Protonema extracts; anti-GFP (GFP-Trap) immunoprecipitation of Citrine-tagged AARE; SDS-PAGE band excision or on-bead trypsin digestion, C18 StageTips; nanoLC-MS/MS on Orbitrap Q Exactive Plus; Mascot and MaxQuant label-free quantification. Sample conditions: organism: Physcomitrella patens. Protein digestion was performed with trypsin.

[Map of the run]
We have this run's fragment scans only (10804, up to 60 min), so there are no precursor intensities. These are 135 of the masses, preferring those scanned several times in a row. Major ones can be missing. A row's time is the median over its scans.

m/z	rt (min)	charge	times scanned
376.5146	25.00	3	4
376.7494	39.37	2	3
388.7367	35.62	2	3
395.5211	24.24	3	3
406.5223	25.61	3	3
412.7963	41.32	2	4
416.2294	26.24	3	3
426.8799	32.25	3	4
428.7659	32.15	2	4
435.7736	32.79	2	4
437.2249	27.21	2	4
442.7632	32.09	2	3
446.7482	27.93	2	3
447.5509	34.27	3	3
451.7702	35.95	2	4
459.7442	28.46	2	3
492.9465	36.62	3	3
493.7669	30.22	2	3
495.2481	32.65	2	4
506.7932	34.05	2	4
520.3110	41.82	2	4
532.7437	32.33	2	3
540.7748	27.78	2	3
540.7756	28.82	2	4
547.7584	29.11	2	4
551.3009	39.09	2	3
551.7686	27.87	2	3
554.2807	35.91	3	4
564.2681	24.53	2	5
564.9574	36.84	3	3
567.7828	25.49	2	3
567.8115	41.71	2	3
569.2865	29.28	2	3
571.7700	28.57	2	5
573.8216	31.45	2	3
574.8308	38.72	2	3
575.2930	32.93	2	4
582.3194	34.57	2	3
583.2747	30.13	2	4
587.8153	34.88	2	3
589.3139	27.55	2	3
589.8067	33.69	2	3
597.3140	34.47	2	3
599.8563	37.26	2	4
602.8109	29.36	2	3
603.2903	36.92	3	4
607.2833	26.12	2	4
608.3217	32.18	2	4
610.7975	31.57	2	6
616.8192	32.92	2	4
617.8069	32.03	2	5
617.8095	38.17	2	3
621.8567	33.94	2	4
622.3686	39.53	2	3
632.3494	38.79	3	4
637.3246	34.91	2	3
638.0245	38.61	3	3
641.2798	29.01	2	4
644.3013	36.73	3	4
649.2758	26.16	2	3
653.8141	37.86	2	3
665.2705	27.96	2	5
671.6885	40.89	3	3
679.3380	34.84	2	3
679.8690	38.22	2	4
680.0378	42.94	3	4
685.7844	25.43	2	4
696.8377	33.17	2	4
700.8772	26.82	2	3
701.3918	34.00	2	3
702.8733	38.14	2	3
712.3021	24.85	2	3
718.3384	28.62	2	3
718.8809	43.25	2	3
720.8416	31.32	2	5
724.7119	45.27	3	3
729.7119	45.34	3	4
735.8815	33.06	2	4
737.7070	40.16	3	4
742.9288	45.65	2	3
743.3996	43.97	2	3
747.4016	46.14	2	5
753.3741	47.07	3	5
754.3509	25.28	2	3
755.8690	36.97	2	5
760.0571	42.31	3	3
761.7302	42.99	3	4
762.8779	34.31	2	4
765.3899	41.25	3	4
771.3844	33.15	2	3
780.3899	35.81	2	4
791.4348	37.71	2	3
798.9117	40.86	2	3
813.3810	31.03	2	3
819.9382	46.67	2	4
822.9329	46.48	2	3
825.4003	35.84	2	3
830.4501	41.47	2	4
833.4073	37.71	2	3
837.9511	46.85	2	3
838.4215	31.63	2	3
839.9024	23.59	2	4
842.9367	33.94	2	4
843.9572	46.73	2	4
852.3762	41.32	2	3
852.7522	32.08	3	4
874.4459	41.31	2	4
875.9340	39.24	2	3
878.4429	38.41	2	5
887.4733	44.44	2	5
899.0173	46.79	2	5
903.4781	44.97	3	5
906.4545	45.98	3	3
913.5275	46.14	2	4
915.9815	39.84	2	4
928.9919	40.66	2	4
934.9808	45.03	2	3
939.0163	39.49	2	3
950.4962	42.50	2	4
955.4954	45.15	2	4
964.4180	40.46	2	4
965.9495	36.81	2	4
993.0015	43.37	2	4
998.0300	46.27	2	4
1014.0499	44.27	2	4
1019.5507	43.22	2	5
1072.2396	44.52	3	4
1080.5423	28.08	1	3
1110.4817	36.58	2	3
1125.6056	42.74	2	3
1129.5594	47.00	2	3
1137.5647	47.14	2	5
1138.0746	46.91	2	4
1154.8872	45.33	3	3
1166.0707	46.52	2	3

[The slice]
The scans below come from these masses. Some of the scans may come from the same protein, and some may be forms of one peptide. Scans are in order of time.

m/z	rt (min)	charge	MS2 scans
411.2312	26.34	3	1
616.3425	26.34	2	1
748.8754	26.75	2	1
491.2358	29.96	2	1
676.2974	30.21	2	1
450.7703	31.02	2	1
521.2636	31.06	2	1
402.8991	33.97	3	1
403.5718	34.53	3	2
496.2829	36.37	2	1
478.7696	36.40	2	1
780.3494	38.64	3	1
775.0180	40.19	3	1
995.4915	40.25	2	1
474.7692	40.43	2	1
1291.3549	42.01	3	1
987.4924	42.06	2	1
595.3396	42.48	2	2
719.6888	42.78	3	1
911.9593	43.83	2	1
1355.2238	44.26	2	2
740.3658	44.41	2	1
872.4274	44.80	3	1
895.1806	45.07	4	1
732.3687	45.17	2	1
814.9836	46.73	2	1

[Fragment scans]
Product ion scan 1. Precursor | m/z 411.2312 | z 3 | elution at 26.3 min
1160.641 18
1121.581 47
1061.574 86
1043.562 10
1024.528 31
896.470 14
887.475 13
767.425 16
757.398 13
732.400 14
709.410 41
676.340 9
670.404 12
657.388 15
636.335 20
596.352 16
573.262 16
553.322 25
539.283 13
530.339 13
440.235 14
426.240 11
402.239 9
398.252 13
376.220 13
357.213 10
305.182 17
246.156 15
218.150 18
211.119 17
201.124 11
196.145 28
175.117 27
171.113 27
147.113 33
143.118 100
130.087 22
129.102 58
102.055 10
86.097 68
Fragment annotation: 147.113 -> y1; 218.150 -> y2; 305.182 -> y3; 376.220 -> y4; 539.283 -> y5; 636.335 -> y6; 1061.574 -> y10; 1160.641 -> y11; 171.113 -> b2; 398.252 -> b4; 596.352 -> b6; 129.102 -> y1-18; 130.087 -> y1-17; 201.124 -> y2-17; 1043.562 -> y10-18; 143.118 -> a2
Peptide candidates:
1. AVARPTPYASAK	confident, 99%
From: RRM domain-containing protein (LOC112283231, A0A2K1KE31, Physcomitrium patens)

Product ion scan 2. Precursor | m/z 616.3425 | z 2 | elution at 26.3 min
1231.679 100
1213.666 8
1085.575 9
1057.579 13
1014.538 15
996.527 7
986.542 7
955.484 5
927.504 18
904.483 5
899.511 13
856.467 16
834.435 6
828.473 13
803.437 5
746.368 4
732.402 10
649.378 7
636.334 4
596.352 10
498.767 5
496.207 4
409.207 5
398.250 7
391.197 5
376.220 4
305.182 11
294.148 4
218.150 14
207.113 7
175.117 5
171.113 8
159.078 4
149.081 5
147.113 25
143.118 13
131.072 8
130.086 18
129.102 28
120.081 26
Same neutral mass as scan 1, at another charge and at about the same time. The peaks in common include that scan's b2, b4, b6, y1, y2, y3, y4 and y6.
Fragment annotation: 147.113 -> y1; 218.150 -> y2; 305.182 -> y3; 376.220 -> y4; 636.334 -> y6; 834.435 -> y8; 171.113 -> b2; 398.250 -> b4; 596.352 -> b6; 856.467 -> b8; 927.504 -> b9; 1014.538 -> b10; 1085.575 -> b11; 129.102 -> y1-18; 130.086 -> y1-17; 409.207 -> y8-17(2+); 996.527 -> b10-18; 498.767 -> b10-18(2+); 143.118 -> a2; 828.473 -> a8; 899.511 -> a9; 986.542 -> a10; 1057.579 -> a11; 1231.679 -> parent; 159.078 -> int. AS
Peptide candidates:
1. AVARPTPYASAK	confident, 99%
From: RRM domain-containing protein (LOC112283231, A0A2K1KE31, Physcomitrium patens)

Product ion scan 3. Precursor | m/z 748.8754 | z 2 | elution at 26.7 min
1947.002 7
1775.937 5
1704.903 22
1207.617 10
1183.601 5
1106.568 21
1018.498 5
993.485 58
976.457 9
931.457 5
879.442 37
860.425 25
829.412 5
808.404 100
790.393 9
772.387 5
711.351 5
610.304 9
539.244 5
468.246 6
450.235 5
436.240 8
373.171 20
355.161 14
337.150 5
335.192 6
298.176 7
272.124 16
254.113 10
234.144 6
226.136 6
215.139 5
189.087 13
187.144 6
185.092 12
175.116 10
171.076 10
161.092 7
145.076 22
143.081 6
Fragment annotation: 234.144 -> y2; 335.192 -> y3; 436.240 -> y4; 610.304 -> y6; 711.351 -> y7; 808.404 -> y8; 879.442 -> y9; 993.485 -> y10; 1106.568 -> y11; 1207.617 -> y12; 189.087 -> b2; 790.393 -> y8-18; 976.457 -> y10-17; 171.076 -> b2-18; 272.124 -> b3-18; 373.171 -> b4-18; 161.092 -> a2; 187.144 -> int. TL-28; 215.139 -> int. TL
Peptide candidates:
1. TSTTLNAPTSSTTSK	confident, 99%
From: NADH:ubiquinone oxidoreductase-like 20kDa subunit domain-containing protein (LOC112292476, A0A2K1JDX4, Physcomitrium patens)

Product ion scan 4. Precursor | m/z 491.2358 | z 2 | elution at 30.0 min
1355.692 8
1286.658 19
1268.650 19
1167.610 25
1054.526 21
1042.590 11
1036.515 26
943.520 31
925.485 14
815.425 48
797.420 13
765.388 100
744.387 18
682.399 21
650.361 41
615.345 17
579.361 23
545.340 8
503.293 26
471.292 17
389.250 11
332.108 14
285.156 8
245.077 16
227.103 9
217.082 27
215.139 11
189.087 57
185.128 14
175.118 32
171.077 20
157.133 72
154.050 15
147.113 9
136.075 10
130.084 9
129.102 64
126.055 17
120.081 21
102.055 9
Fragment annotation: 175.118 -> y1; 389.250 -> y3; 503.293 -> y4; 650.361 -> y5; 765.388 -> y6; 217.082 -> b2; 332.108 -> b3; 189.087 -> a2; 102.055 -> E immonium; 120.081 -> F immonium
Peptide candidates:
1. SEDFNTLR	confident, 99%
From: Chlorophyll a-b binding protein, chloroplastic (LOC112286823, A9TED6, Physcomitrium patens)

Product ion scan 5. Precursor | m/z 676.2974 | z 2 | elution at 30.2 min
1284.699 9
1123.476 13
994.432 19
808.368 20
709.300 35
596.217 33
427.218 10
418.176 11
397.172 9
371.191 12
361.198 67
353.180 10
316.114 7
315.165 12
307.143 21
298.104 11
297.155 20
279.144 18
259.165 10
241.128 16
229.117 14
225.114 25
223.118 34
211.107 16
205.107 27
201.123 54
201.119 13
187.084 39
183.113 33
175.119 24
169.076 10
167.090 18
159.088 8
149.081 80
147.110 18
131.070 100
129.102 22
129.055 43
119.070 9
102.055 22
Fragment annotation: 307.143 -> y2; 596.217 -> y4; 709.300 -> y5; 808.368 -> y6; 994.432 -> y8; 1123.476 -> y9; 229.117 -> b2; 129.102 -> y1-18; 418.176 -> y3-18; 211.107 -> b2-18; 397.172 -> b4-18; 102.055 -> a1; 201.123 -> a2; 298.104 -> int. EGE-18; 316.114 -> int. EGE
Peptide candidates:
1. EVEGEVLC[Carbamidomethyl]EC[Carbamidomethyl]K	confident, 99%
From: Zinc finger homeodomain protein 1 (LOC112274348, Q4F944, Physcomitrium patens)

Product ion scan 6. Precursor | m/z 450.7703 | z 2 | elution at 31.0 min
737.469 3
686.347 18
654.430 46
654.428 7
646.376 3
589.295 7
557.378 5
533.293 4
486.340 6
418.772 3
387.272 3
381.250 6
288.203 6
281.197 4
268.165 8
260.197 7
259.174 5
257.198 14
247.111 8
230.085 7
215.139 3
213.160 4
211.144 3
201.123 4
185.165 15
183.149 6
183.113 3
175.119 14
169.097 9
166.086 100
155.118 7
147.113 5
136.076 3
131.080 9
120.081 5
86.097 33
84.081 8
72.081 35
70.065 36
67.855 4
Fragment annotation: 175.119 -> y1; 387.272 -> y3; 486.340 -> y4; 557.378 -> y5; 654.430 -> y6; 247.111 -> b2; 737.469 -> y7-64; 183.113 -> b2-64; 418.772 -> parent-64(2+); 268.165 -> int. PAV; 381.250 -> int. PAVI; 70.065 -> P immonium; 72.081 -> V immonium; 86.097 -> L/I immonium
Peptide candidates:
1. VM[Oxidation]PAVIVR	confident, 99%
From: ADP-ribosylation factor-like protein 2 (LOC112286175, A0A2K1K6W0, Physcomitrium patens)

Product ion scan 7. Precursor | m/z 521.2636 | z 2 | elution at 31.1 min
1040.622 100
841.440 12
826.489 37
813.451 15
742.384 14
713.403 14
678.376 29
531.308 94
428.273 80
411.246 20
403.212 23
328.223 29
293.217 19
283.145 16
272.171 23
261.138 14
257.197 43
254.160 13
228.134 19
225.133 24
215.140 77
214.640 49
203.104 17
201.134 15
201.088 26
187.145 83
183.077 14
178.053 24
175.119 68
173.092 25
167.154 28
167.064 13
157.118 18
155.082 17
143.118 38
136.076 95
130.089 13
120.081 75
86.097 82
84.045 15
Fragment annotation: 531.308 -> y4; 678.376 -> y5; 841.440 -> y6; 201.088 -> b2; 183.077 -> b2-18; 173.092 -> a2; 84.045 -> E-18 immonium; 120.081 -> F immonium; 136.076 -> Y immonium
Peptide candidates:
1. EAYFPMRK	fairly confident, 90%
From: 60S ribosomal protein L35 (LOC112280881, A9SPV0, Physcomitrium patens)

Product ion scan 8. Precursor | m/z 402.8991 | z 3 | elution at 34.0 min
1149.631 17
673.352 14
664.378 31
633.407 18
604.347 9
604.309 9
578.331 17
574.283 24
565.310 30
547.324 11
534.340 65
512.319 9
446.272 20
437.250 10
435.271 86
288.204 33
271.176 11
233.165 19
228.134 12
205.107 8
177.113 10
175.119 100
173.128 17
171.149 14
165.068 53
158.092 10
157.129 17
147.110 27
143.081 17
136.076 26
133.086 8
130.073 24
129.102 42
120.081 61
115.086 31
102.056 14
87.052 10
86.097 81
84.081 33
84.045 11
Fragment annotation: 175.119 -> y1; 288.204 -> y2; 435.271 -> y3; 534.340 -> y4; 633.407 -> y5; 574.283 -> b6; 673.352 -> b7; 158.092 -> y1-17; 271.176 -> y2-17; 84.045 -> E-18 immonium; 84.081 -> K-17 immonium; 86.097 -> L/I immonium; 102.056 -> E immonium; 120.081 -> F immonium
Peptide candidates:
1. SKGTAEVVFIR	fairly confident, 90%
From: RRM domain-containing protein (LOC112283231, A0A2K1KE31, Physcomitrium patens)

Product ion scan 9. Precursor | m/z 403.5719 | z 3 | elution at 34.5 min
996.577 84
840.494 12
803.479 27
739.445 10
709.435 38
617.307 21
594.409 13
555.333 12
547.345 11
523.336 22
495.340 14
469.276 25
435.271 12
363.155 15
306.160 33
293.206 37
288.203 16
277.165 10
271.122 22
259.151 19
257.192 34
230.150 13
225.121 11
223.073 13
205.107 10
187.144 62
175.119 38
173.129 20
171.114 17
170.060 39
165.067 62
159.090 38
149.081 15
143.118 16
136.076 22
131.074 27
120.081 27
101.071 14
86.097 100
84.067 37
Fragment annotation: -
Peptide candidates: not identified

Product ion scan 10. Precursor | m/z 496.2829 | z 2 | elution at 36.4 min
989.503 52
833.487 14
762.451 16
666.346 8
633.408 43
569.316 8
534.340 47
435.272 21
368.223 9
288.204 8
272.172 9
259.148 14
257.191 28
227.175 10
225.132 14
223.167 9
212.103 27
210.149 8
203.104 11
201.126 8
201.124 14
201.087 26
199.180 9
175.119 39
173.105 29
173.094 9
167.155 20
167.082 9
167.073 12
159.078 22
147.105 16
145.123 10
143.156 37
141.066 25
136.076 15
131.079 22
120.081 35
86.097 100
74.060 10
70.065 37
Against scan 8, this peptide measures about 215.12 Da lighter. Recurring here: scan 8's y1, y2, y3, y4 and y5.
Fragment annotation: 175.119 -> y1; 288.204 -> y2; 435.272 -> y3; 534.340 -> y4; 633.408 -> y5; 762.451 -> y6; 833.487 -> y7; 159.078 -> b2; 141.066 -> b2-18; 212.103 -> b3-18; 173.094 -> int. TA; 201.087 -> int. AE; 74.060 -> T immonium; 86.097 -> L/I immonium; 120.081 -> F immonium
Peptide candidates:
1. GTAEVVFIR	confident, 99%
From: RRM domain-containing protein (LOC112283231, A0A2K1KE31, Physcomitrium patens)

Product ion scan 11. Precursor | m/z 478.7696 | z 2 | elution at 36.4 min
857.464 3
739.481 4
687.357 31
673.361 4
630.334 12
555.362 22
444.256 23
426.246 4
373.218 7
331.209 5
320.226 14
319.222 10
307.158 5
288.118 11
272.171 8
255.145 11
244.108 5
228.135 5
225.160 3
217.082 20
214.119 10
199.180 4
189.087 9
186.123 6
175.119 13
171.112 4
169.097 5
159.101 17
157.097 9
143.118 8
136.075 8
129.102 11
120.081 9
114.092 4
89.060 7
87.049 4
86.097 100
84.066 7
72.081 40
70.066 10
Fragment annotation: 175.119 -> y1; 272.171 -> y2; 373.218 -> y3; 444.256 -> y4; 630.334 -> y5; 687.357 -> y6; 857.464 -> y8; 157.097 -> b2; 255.145 -> y2-17; 426.246 -> y4-18; 214.119 -> y4-17(2+); 307.158 -> y5-17(2+); 129.102 -> a2; 143.118 -> int. GL-28; 171.112 -> int. GL; 228.135 -> int. GLG; 244.108 -> int. GW; 70.066 -> P immonium; 72.081 -> V immonium; 86.097 -> L/I immonium
Peptide candidates:
1. VGLGWATPR	confident, 99%
From: Chlorophyll a-b binding protein, chloroplastic (LOC112286823, A9TED6, Physcomitrium patens)

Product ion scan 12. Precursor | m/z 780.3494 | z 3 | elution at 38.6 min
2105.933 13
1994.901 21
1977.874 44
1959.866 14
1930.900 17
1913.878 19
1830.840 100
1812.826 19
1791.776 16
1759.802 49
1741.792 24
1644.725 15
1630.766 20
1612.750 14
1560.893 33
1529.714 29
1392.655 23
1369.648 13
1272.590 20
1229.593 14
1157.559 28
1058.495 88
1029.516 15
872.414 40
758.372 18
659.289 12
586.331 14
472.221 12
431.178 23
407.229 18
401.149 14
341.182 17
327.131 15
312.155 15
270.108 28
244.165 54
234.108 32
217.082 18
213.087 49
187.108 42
Fragment annotation: 234.108 -> y2; 187.108 -> b2; 431.178 -> b4; 659.289 -> b6; 1029.516 -> b9; 1229.593 -> b11; 1392.655 -> b12; 1529.714 -> b13; 1630.766 -> b14; 1759.802 -> b15; 1830.840 -> b16; 1977.874 -> b17; 2105.933 -> b18; 217.082 -> y2-17; 1612.750 -> b14-18; 1741.792 -> b15-18; 1812.826 -> b16-18; 1913.878 -> b17-64; 1959.866 -> b17-18
Peptide candidates:
1. SVEDLDKELEAYHTEAM[Oxidation]QTN	confident, 99%
From: RRM domain-containing protein (LOC112283231, A0A2K1KE31, Physcomitrium patens)
Further peaks fit a co-eluting peptide: MGPDVWNSTYYPK/2 at m/z 779.36, with 244.165 -> y2; 401.149 -> b4; 407.229 -> y3; 758.372 -> y6; 872.414 -> y7; 1058.495 -> y8; 1157.559 -> y9; 1272.590 -> y10; 1369.648 -> y11

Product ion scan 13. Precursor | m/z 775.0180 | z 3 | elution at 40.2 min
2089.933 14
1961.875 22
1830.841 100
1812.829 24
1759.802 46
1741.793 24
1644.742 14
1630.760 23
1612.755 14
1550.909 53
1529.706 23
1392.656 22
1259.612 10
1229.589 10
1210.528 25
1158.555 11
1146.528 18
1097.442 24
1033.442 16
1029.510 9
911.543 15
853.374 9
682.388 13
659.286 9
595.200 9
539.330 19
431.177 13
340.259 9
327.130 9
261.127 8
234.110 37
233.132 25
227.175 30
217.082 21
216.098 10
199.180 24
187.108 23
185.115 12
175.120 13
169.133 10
Relative to scan 12, this peptide measures about 15.99 Da lighter. Recurring here: that scan's b9, b11, b12, b13, b14, b15, b16 and y2. Moved by the same mass: that scan's b17 to 1961.875, b18 to 2089.933.
Fragment annotation: 234.110 -> y2; 187.108 -> b2; 431.177 -> b4; 659.286 -> b6; 1029.510 -> b9; 1158.555 -> b10; 1229.589 -> b11; 1392.656 -> b12; 1529.706 -> b13; 1630.760 -> b14; 1759.802 -> b15; 1830.841 -> b16; 1961.875 -> b17; 2089.933 -> b18; 216.098 -> y2-18; 217.082 -> y2-17; 1612.755 -> b14-18; 1741.793 -> b15-18; 1812.829 -> b16-18
Peptide candidates:
1. SVEDLDKELEAYHTEAMQTN	confident, 99%
From: RRM domain-containing protein (LOC112283231, A0A2K1KE31, Physcomitrium patens)
Further peaks fit a co-eluting peptide: LLILDESDEM[Oxidation]LSR/2 at m/z 775.39, with 175.120 -> y1; 227.175 -> b2; 340.259 -> b3; 853.374 -> y7; 1097.442 -> y9; 1210.528 -> y10

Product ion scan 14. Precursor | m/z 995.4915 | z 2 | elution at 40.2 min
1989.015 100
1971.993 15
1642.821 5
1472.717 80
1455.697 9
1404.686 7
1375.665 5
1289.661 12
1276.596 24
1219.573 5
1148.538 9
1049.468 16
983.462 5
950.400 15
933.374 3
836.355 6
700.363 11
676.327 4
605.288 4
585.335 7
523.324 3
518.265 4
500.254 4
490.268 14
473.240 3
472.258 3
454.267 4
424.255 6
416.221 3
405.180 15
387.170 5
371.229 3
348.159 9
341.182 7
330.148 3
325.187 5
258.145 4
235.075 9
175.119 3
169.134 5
Fragment annotation: 605.288 -> y6; 676.327 -> y7; 836.355 -> y8; 950.400 -> y9; 1049.468 -> y10; 1148.538 -> y11; 1219.573 -> y12; 1276.596 -> y13; 1375.665 -> y14; 1472.717 -> y15; 1642.821 -> y17; 235.075 -> b2; 348.159 -> b3; 405.180 -> b4; 518.265 -> b5; 258.145 -> y3-17; 473.240 -> y5-17; 933.374 -> y9-17; 1455.697 -> y15-17; 330.148 -> b3-18; 341.182 -> b4-64; 387.170 -> b4-18; 454.267 -> b5-64; 500.254 -> b5-18; 490.268 -> a5; 325.187 -> int. PVGA; 371.229 -> int. SLGL; 424.255 -> int. PVGAV; 523.324 -> int. PVGAVV
Peptide candidates:
1. M[Oxidation]SLGLPVGAVVNC[Carbamidomethyl]ADNTGAK	confident, 99%
From: ADP-ribosylation factor-like protein 2 (LOC112286175, A0A2K1K6W0, Physcomitrium patens)

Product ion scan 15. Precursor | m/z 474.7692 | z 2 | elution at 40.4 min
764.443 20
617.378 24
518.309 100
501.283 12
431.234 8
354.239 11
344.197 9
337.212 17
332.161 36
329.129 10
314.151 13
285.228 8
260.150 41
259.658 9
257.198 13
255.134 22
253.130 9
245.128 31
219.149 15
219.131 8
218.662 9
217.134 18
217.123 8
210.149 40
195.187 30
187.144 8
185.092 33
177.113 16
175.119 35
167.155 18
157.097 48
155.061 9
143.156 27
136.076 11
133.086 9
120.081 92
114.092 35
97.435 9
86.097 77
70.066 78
Fragment annotation: 175.119 -> y1; 518.309 -> y4; 259.658 -> y4(2+); 617.378 -> y5; 764.443 -> y6; 185.092 -> b2; 332.161 -> b3; 501.283 -> y4-17; 314.151 -> b3-18; 157.097 -> a2; 217.134 -> int. PF-28; 245.128 -> int. PF; 344.197 -> int. PFV; 70.066 -> P immonium; 120.081 -> F immonium
Peptide candidates:
1. SPFVPFVR	fairly confident, 95%
From: RRM domain-containing protein (LOC112283231, A0A2K1KE31, Physcomitrium patens)

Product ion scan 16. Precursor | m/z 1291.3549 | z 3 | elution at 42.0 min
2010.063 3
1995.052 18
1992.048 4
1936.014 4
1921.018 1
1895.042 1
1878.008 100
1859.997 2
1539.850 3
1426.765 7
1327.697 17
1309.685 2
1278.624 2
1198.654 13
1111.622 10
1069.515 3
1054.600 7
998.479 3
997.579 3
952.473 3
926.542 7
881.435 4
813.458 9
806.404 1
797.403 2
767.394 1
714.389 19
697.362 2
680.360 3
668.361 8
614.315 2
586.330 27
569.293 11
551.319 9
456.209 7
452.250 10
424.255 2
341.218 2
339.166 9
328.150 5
Fragment annotation: -
Peptide candidates: no reliable match

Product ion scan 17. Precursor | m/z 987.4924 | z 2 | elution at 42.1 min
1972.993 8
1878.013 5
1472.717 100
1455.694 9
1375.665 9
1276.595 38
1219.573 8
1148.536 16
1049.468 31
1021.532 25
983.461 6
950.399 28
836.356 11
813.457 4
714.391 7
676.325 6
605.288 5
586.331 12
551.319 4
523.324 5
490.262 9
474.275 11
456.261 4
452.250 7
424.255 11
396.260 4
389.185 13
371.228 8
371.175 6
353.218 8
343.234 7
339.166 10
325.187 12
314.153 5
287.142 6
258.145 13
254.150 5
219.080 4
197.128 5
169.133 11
Compared with scan 14, the neutral mass is about 16.00 Da lighter. Shared peaks include scan 14's y8, y9, y10, y11, y12, y13, y14 and y15. Shifted by that mass: that scan's b2 to 219.080, b4 to 389.185.
Fragment annotation: 490.262 -> y5; 605.288 -> y6; 676.325 -> y7; 836.356 -> y8; 950.399 -> y9; 1049.468 -> y10; 1148.536 -> y11; 1219.573 -> y12; 1276.595 -> y13; 1375.665 -> y14; 1472.717 -> y15; 219.080 -> b2; 389.185 -> b4; 258.145 -> y3-17; 1455.694 -> y15-17; 314.153 -> b3-18; 371.175 -> b4-18; 169.133 -> int. PV-28; 197.128 -> int. PV; 254.150 -> int. PVG; 325.187 -> int. PVGA; 371.228 -> int. SLGL; 424.255 -> int. PVGAV; 523.324 -> int. PVGAVV
Peptide candidates:
1. MSLGLPVGAVVNC[Carbamidomethyl]ADNTGAK	confident, 99%
From: ADP-ribosylation factor-like protein 2 (LOC112286175, A0A2K1K6W0, Physcomitrium patens)

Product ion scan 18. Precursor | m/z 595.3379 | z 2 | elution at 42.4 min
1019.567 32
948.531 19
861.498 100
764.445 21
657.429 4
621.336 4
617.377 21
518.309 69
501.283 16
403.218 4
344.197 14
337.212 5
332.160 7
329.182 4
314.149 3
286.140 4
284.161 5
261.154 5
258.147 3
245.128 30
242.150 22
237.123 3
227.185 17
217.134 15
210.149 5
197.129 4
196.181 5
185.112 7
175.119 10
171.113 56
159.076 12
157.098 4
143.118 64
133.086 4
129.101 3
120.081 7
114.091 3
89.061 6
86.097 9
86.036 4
Relative to scan 15, the neutral mass is about 241.14 Da heavier. Recurring here: that scan's y1, y4, y5 and y6.
Fragment annotation: 175.119 -> y1; 518.309 -> y4; 617.377 -> y5; 764.445 -> y6; 861.498 -> y7; 948.531 -> y8; 1019.567 -> y9; 171.113 -> b2; 242.150 -> b3; 329.182 -> b4; 501.283 -> y4-17; 143.118 -> a2; 159.076 -> int. AS; 197.129 -> int. VP; 217.134 -> int. PF-28; 245.128 -> int. PF; 258.147 -> int. VAS; 314.149 -> int. SPF-18; 332.160 -> int. SPF; 344.197 -> int. PFV; 120.081 -> F immonium
Peptide candidates:
1. AVASPFVPFVR	confident, 99%
From: RRM domain-containing protein (LOC112283231, A0A2K1KE31, Physcomitrium patens)

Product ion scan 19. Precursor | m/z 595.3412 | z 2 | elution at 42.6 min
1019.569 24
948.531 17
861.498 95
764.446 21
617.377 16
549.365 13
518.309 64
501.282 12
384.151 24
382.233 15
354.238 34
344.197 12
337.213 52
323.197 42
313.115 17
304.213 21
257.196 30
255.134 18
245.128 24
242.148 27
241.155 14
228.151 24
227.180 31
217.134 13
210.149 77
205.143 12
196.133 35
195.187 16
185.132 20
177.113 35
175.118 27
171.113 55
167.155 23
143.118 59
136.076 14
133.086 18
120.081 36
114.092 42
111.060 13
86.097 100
Same precursor as scan 18 and at about the same time. The peaks in common include that scan's b3, y1, y4, y5, y6, y7, y8 and y9.
Fragment annotation: 175.118 -> y1; 518.309 -> y4; 617.377 -> y5; 764.446 -> y6; 861.498 -> y7; 948.531 -> y8; 1019.569 -> y9; 171.113 -> b2; 242.148 -> b3; 501.282 -> y4-17; 143.118 -> a2; 344.197 -> int. PFV; 120.081 -> F immonium
Peptide candidates:
1. AVASPFVPFVR	confident, 99%
From: RRM domain-containing protein (LOC112283231, A0A2K1KE31, Physcomitrium patens)

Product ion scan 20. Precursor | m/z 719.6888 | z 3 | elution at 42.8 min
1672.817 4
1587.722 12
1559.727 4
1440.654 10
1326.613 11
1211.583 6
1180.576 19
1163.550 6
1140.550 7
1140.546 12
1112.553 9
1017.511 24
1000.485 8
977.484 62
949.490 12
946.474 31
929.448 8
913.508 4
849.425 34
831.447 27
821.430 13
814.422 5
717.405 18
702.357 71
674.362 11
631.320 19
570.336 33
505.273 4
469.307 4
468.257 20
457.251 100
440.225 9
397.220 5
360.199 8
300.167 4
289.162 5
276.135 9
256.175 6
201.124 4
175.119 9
Fragment annotation: 175.119 -> y1; 289.162 -> y3; 360.199 -> y4; 457.251 -> y5; 570.336 -> y6; 717.405 -> y7; 831.447 -> y8; 946.474 -> y9; 1017.511 -> y10; 1180.576 -> y11; 256.175 -> b2; 468.257 -> b4; 631.320 -> b5; 702.357 -> b6; 849.425 -> b7; 977.484 -> b8; 1140.546 -> b9; 1211.583 -> b10; 1326.613 -> b11; 1440.654 -> b12; 1587.722 -> b13; 440.225 -> y5-17; 814.422 -> y8-17; 929.448 -> y9-17; 1000.485 -> y10-17; 1163.550 -> y11-17; 674.362 -> a6; 821.430 -> a7; 949.490 -> a8; 1112.553 -> a9; 1559.727 -> a13; 276.135 -> int. FQ
Peptide candidates:
1. RVPDYAFQYADNFLPAGGR	confident, 99%
From: RRM domain-containing protein (LOC112283231, A0A2K1KE31, Physcomitrium patens)

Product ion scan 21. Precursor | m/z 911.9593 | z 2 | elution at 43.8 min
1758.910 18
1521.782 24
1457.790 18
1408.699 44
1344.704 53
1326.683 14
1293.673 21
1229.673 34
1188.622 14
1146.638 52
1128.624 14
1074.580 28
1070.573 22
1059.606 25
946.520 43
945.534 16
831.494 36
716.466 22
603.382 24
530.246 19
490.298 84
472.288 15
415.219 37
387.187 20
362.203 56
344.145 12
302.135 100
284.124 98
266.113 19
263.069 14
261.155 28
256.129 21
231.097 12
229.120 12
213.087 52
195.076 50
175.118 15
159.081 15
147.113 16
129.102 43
Fragment annotation: 147.113 -> y1; 261.155 -> y2; 362.203 -> y3; 490.298 -> y4; 603.382 -> y5; 716.466 -> y6; 831.494 -> y7; 946.520 -> y8; 1059.606 -> y9; 1146.638 -> y10; 1293.673 -> y11; 1408.699 -> y12; 1521.782 -> y13; 231.097 -> b2; 302.135 -> b3; 415.219 -> b4; 530.246 -> b5; 129.102 -> y1-18; 472.288 -> y4-18; 1128.624 -> y10-18; 1229.673 -> y11-64; 1344.704 -> y12-64; 1457.790 -> y13-64; 213.087 -> b2-18; 284.124 -> b3-18; 229.120 -> int. LD; 263.069 -> int. DM[Oxidation]; 344.145 -> int. LDD; 387.187 -> int. SALD
Peptide candidates:
1. [Acetyl]-TSALDM[Oxidation]SLDDLIKTNK	confident, 99%
From: RRM domain-containing protein (LOC112283231, A0A2K1KE31, Physcomitrium patens)

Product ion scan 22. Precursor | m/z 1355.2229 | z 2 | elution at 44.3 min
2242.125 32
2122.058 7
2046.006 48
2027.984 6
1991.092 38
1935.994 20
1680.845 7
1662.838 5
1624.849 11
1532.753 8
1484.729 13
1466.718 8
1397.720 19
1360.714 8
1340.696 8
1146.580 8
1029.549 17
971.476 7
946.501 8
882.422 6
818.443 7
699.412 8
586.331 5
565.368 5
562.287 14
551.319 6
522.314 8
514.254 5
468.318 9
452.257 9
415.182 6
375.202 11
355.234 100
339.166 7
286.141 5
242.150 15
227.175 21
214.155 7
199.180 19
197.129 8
Fragment annotation: -
Peptide candidates: unknown

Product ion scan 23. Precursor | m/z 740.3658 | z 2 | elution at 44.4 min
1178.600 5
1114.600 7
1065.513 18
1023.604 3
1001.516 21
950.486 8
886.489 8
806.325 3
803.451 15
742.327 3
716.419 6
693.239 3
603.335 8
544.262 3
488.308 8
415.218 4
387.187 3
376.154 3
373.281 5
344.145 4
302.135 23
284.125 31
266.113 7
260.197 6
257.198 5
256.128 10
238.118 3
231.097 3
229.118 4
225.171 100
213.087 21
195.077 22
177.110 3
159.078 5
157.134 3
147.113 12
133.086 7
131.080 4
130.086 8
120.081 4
Against scan 21, the neutral mass is about 343.19 Da lighter. The peaks in common include that scan's b2, b3, b4 and y1. Moved by the same mass: scan 21's y5 to 260.197 (y2 here), y6 to 373.281 (y3 here), y7 to 488.308 (y4 here), y8 to 603.335 (y5 here), y9 to 716.419 (y6 here).
Fragment annotation: 147.113 -> y1; 260.197 -> y2; 373.281 -> y3; 488.308 -> y4; 603.335 -> y5; 716.419 -> y6; 803.451 -> y7; 950.486 -> y8; 1065.513 -> y9; 1178.600 -> y10; 231.097 -> b2; 302.135 -> b3; 415.218 -> b4; 130.086 -> y1-17; 886.489 -> y8-64; 1001.516 -> y9-64; 1114.600 -> y10-64; 213.087 -> b2-18; 284.125 -> b3-18; 131.080 -> int. SA-28; 159.078 -> int. SA; 229.118 -> int. LD; 344.145 -> int. LDD; 376.154 -> int. LDM[Oxidation]; 387.187 -> int. SALD
Peptide candidates:
1. [Acetyl]-TSALDM[Oxidation]SLDDLIK	confident, 99%
From: RRM domain-containing protein (LOC112283231, A0A2K1KE31, Physcomitrium patens)

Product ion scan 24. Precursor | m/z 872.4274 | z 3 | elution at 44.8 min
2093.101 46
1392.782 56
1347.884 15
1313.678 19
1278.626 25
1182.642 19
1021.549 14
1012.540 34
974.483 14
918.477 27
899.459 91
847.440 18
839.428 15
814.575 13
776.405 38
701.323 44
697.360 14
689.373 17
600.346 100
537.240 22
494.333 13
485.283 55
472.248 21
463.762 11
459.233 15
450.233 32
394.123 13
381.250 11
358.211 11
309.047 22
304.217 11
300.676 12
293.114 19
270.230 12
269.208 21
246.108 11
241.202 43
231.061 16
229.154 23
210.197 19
Fragment annotation: 600.346 -> y5; 300.676 -> y5(2+); 899.459 -> y8; 450.233 -> y8(2+); 1012.540 -> y9; 1182.642 -> y11; 1392.782 -> y13; 2093.101 -> y20; 231.061 -> b2; 394.123 -> b3; 485.283 -> y4-18; 697.360 -> y6-18; 847.440 -> y16-18(2+); 293.114 -> int. YE; 381.250 -> int. PLGL; 494.333 -> int. PLGLL
Peptide candidates:
1. DDYEPGNLGFDPLGLLPSDPAERK	fairly confident, 90%
From: Chlorophyll a-b binding protein, chloroplastic (LOC112286823, A9TED6, Physcomitrium patens)

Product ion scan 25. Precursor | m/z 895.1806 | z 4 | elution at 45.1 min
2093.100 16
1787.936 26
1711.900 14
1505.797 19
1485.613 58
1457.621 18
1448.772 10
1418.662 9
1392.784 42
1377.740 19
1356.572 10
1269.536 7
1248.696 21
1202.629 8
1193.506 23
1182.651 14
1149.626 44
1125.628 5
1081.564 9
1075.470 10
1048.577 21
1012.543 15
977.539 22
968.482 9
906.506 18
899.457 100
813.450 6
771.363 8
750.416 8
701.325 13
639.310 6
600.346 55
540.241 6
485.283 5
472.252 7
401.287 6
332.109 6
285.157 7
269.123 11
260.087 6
Relative to scan 24, the neutral mass is about 962.43 Da heavier. The peaks in common include scan 24's y5, y8, y9, y11, y13 and y20. Moved by the same mass: that scan's b2 to 1193.506 (b10 here), b3 to 1356.572 (b11 here).
Fragment annotation: 600.346 -> y5; 899.457 -> y8; 1012.543 -> y9; 1125.628 -> y10; 1182.651 -> y11; 1392.784 -> y13; 1711.900 -> y16; 2093.100 -> y20; 332.109 -> b3; 1193.506 -> b10; 1356.572 -> b11; 1485.613 -> b12; 485.283 -> y4-18; 1457.621 -> a12; 269.123 -> int. PGN; 285.157 -> int. GNL
Peptide candidates:
1. SEDFNTLRDDYEPGNLGFDPLGLLPSDPAERK	fairly confident, 90%
From: Chlorophyll a-b binding protein, chloroplastic (LOC112286823, A9TED6, Physcomitrium patens)

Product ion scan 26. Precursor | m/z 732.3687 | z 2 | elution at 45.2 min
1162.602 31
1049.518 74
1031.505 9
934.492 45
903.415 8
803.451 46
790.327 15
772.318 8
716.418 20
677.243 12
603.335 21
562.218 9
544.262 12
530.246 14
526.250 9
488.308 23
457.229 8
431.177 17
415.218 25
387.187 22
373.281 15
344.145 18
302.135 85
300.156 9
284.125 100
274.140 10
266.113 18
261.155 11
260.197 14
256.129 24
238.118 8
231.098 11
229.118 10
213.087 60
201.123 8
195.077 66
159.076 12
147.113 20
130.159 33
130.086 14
Relative to scan 23, this peptide measures about 15.99 Da lighter. The peaks in common include that scan's b4, y1, y2, y3, y4, y5, y6 and y7. Moved by the same mass: that scan's y8 to 934.492, y9 to 1049.518, y10 to 1162.602.
Fragment annotation: 147.113 -> y1; 260.197 -> y2; 373.281 -> y3; 488.308 -> y4; 603.335 -> y5; 716.418 -> y6; 803.451 -> y7; 934.492 -> y8; 1049.518 -> y9; 1162.602 -> y10; 231.098 -> b2; 302.135 -> b3; 415.218 -> b4; 530.246 -> b5; 130.086 -> y1-17; 1031.505 -> y9-18; 213.087 -> b2-18; 284.125 -> b3-18; 274.140 -> a3; 159.076 -> int. SA; 201.123 -> int. SL; 229.118 -> int. LD; 300.156 -> int. ALD; 344.145 -> int. LDD; 387.187 -> int. SALD; 431.177 -> int. SLDD; 457.229 -> int. LDDL
Peptide candidates:
1. [Acetyl]-TSALDMSLDDLIK	confident, 99%
From: RRM domain-containing protein (LOC112283231, A0A2K1KE31, Physcomitrium patens)

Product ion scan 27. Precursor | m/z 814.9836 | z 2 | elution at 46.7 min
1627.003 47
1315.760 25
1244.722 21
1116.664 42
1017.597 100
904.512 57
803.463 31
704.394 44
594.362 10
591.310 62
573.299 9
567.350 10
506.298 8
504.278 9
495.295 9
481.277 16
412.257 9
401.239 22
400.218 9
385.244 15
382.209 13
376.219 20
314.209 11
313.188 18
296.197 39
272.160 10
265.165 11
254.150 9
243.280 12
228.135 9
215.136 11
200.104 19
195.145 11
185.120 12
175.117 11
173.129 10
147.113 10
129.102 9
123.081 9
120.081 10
Fragment annotation: 147.113 -> y1; 376.219 -> y3; 504.278 -> y4; 591.310 -> y5; 704.394 -> y6; 803.463 -> y7; 904.512 -> y8; 1017.597 -> y9; 1116.664 -> y10; 1244.722 -> y11; 1315.760 -> y12; 314.209 -> b3; 385.244 -> b4; 129.102 -> y1-18; 573.299 -> y5-18; 296.197 -> b3-18; 495.295 -> b5-18; 594.362 -> b6-18; 173.129 -> a2; 200.104 -> int. AQ; 228.135 -> int. QV; 254.150 -> int. SIA-18; 272.160 -> int. SIA; 313.188 -> int. IAQ; 400.218 -> int. SIAQ; 401.239 -> int. TVIS; 412.257 -> int. IAQV
Peptide candidates:
1. LSIAQVLTVISQTQK	confident, 99%
From: 60S ribosomal protein L35 (LOC112280881, A9SPV0, Physcomitrium patens)

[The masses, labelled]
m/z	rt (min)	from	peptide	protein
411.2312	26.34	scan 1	AVARPTPYASAK	RRM domain-containing protein (A0A2K1KE31)
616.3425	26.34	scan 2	AVARPTPYASAK	RRM domain-containing protein (A0A2K1KE31)
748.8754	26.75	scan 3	TSTTLNAPTSSTTSK	NADH:ubiquinone oxidoreductase-like 20kDa subunit domain-containing protein (A0A2K1JDX4)
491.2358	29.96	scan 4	SEDFNTLR	Chlorophyll a-b binding protein, chloroplastic (A9TED6)
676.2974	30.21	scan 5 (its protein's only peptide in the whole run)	EVEGEVLC[Carbamidomethyl]EC[Carbamidomethyl]K	Zinc finger homeodomain protein 1 (Q4F944) (rests on one peptide)
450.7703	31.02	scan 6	VM[Oxidation]PAVIVR	ADP-ribosylation factor-like protein 2 (A0A2K1K6W0)
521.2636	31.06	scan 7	EAYFPMRK	60S ribosomal protein L35 (A9SPV0)
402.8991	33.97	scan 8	SKGTAEVVFIR	RRM domain-containing protein (A0A2K1KE31)
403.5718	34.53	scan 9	unknown	-
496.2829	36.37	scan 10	GTAEVVFIR	RRM domain-containing protein (A0A2K1KE31)
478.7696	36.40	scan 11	VGLGWATPR	Chlorophyll a-b binding protein, chloroplastic (A9TED6)
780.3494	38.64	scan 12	SVEDLDKELEAYHTEAM[Oxidation]QTN	RRM domain-containing protein (A0A2K1KE31)
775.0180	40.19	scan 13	SVEDLDKELEAYHTEAMQTN	RRM domain-containing protein (A0A2K1KE31)
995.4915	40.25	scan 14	M[Oxidation]SLGLPVGAVVNC[Carbamidomethyl]ADNTGAK	ADP-ribosylation factor-like protein 2 (A0A2K1K6W0)
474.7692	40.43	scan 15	SPFVPFVR	RRM domain-containing protein (A0A2K1KE31)
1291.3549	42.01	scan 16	unknown	-
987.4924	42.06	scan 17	MSLGLPVGAVVNC[Carbamidomethyl]ADNTGAK	ADP-ribosylation factor-like protein 2 (A0A2K1K6W0)
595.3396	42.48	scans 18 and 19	AVASPFVPFVR	RRM domain-containing protein (A0A2K1KE31)
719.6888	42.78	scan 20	RVPDYAFQYADNFLPAGGR	RRM domain-containing protein (A0A2K1KE31)
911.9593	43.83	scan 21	[Acetyl]-TSALDM[Oxidation]SLDDLIKTNK	RRM domain-containing protein (A0A2K1KE31)
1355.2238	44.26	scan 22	unknown	-
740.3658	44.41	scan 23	[Acetyl]-TSALDM[Oxidation]SLDDLIK	RRM domain-containing protein (A0A2K1KE31)
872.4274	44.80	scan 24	DDYEPGNLGFDPLGLLPSDPAERK	Chlorophyll a-b binding protein, chloroplastic (A9TED6)
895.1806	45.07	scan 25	SEDFNTLRDDYEPGNLGFDPLGLLPSDPAERK	Chlorophyll a-b binding protein, chloroplastic (A9TED6)
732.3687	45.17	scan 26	[Acetyl]-TSALDMSLDDLIK	RRM domain-containing protein (A0A2K1KE31)
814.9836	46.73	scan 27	LSIAQVLTVISQTQK	60S ribosomal protein L35 (A9SPV0)

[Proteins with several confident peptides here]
- Scans 1, 2, 8, 10, 12, 13, 15, 18, 19, 20, 21, 23 and 26: 9 peptides of RRM domain-containing protein (LOC112283231, A0A2K1KE31, Physcomitrium patens). These scans cover residues 2-17, 65-76, 80-98, 147-157, 205-215 and 258-277 of its 277 residues.
- Scans 4, 11, 24 and 25: 4 peptides of Chlorophyll a-b binding protein, chloroplastic (LOC112286823, A9TED6, Physcomitrium patens). These scans cover residues 163-203 of its 244 residues.
- Scans 6, 14 and 17: 2 peptides of ADP-ribosylation factor-like protein 2 (LOC112286175, A0A2K1K6W0, Physcomitrium patens). These scans cover residues 311-330 and 371-378 of its 435 residues.
- Scans 7 and 27: 2 peptides of 60S ribosomal protein L35 (LOC112280881, A9SPV0, Physcomitrium patens). These scans cover residues 52-66 and 111-118 of its 123 residues.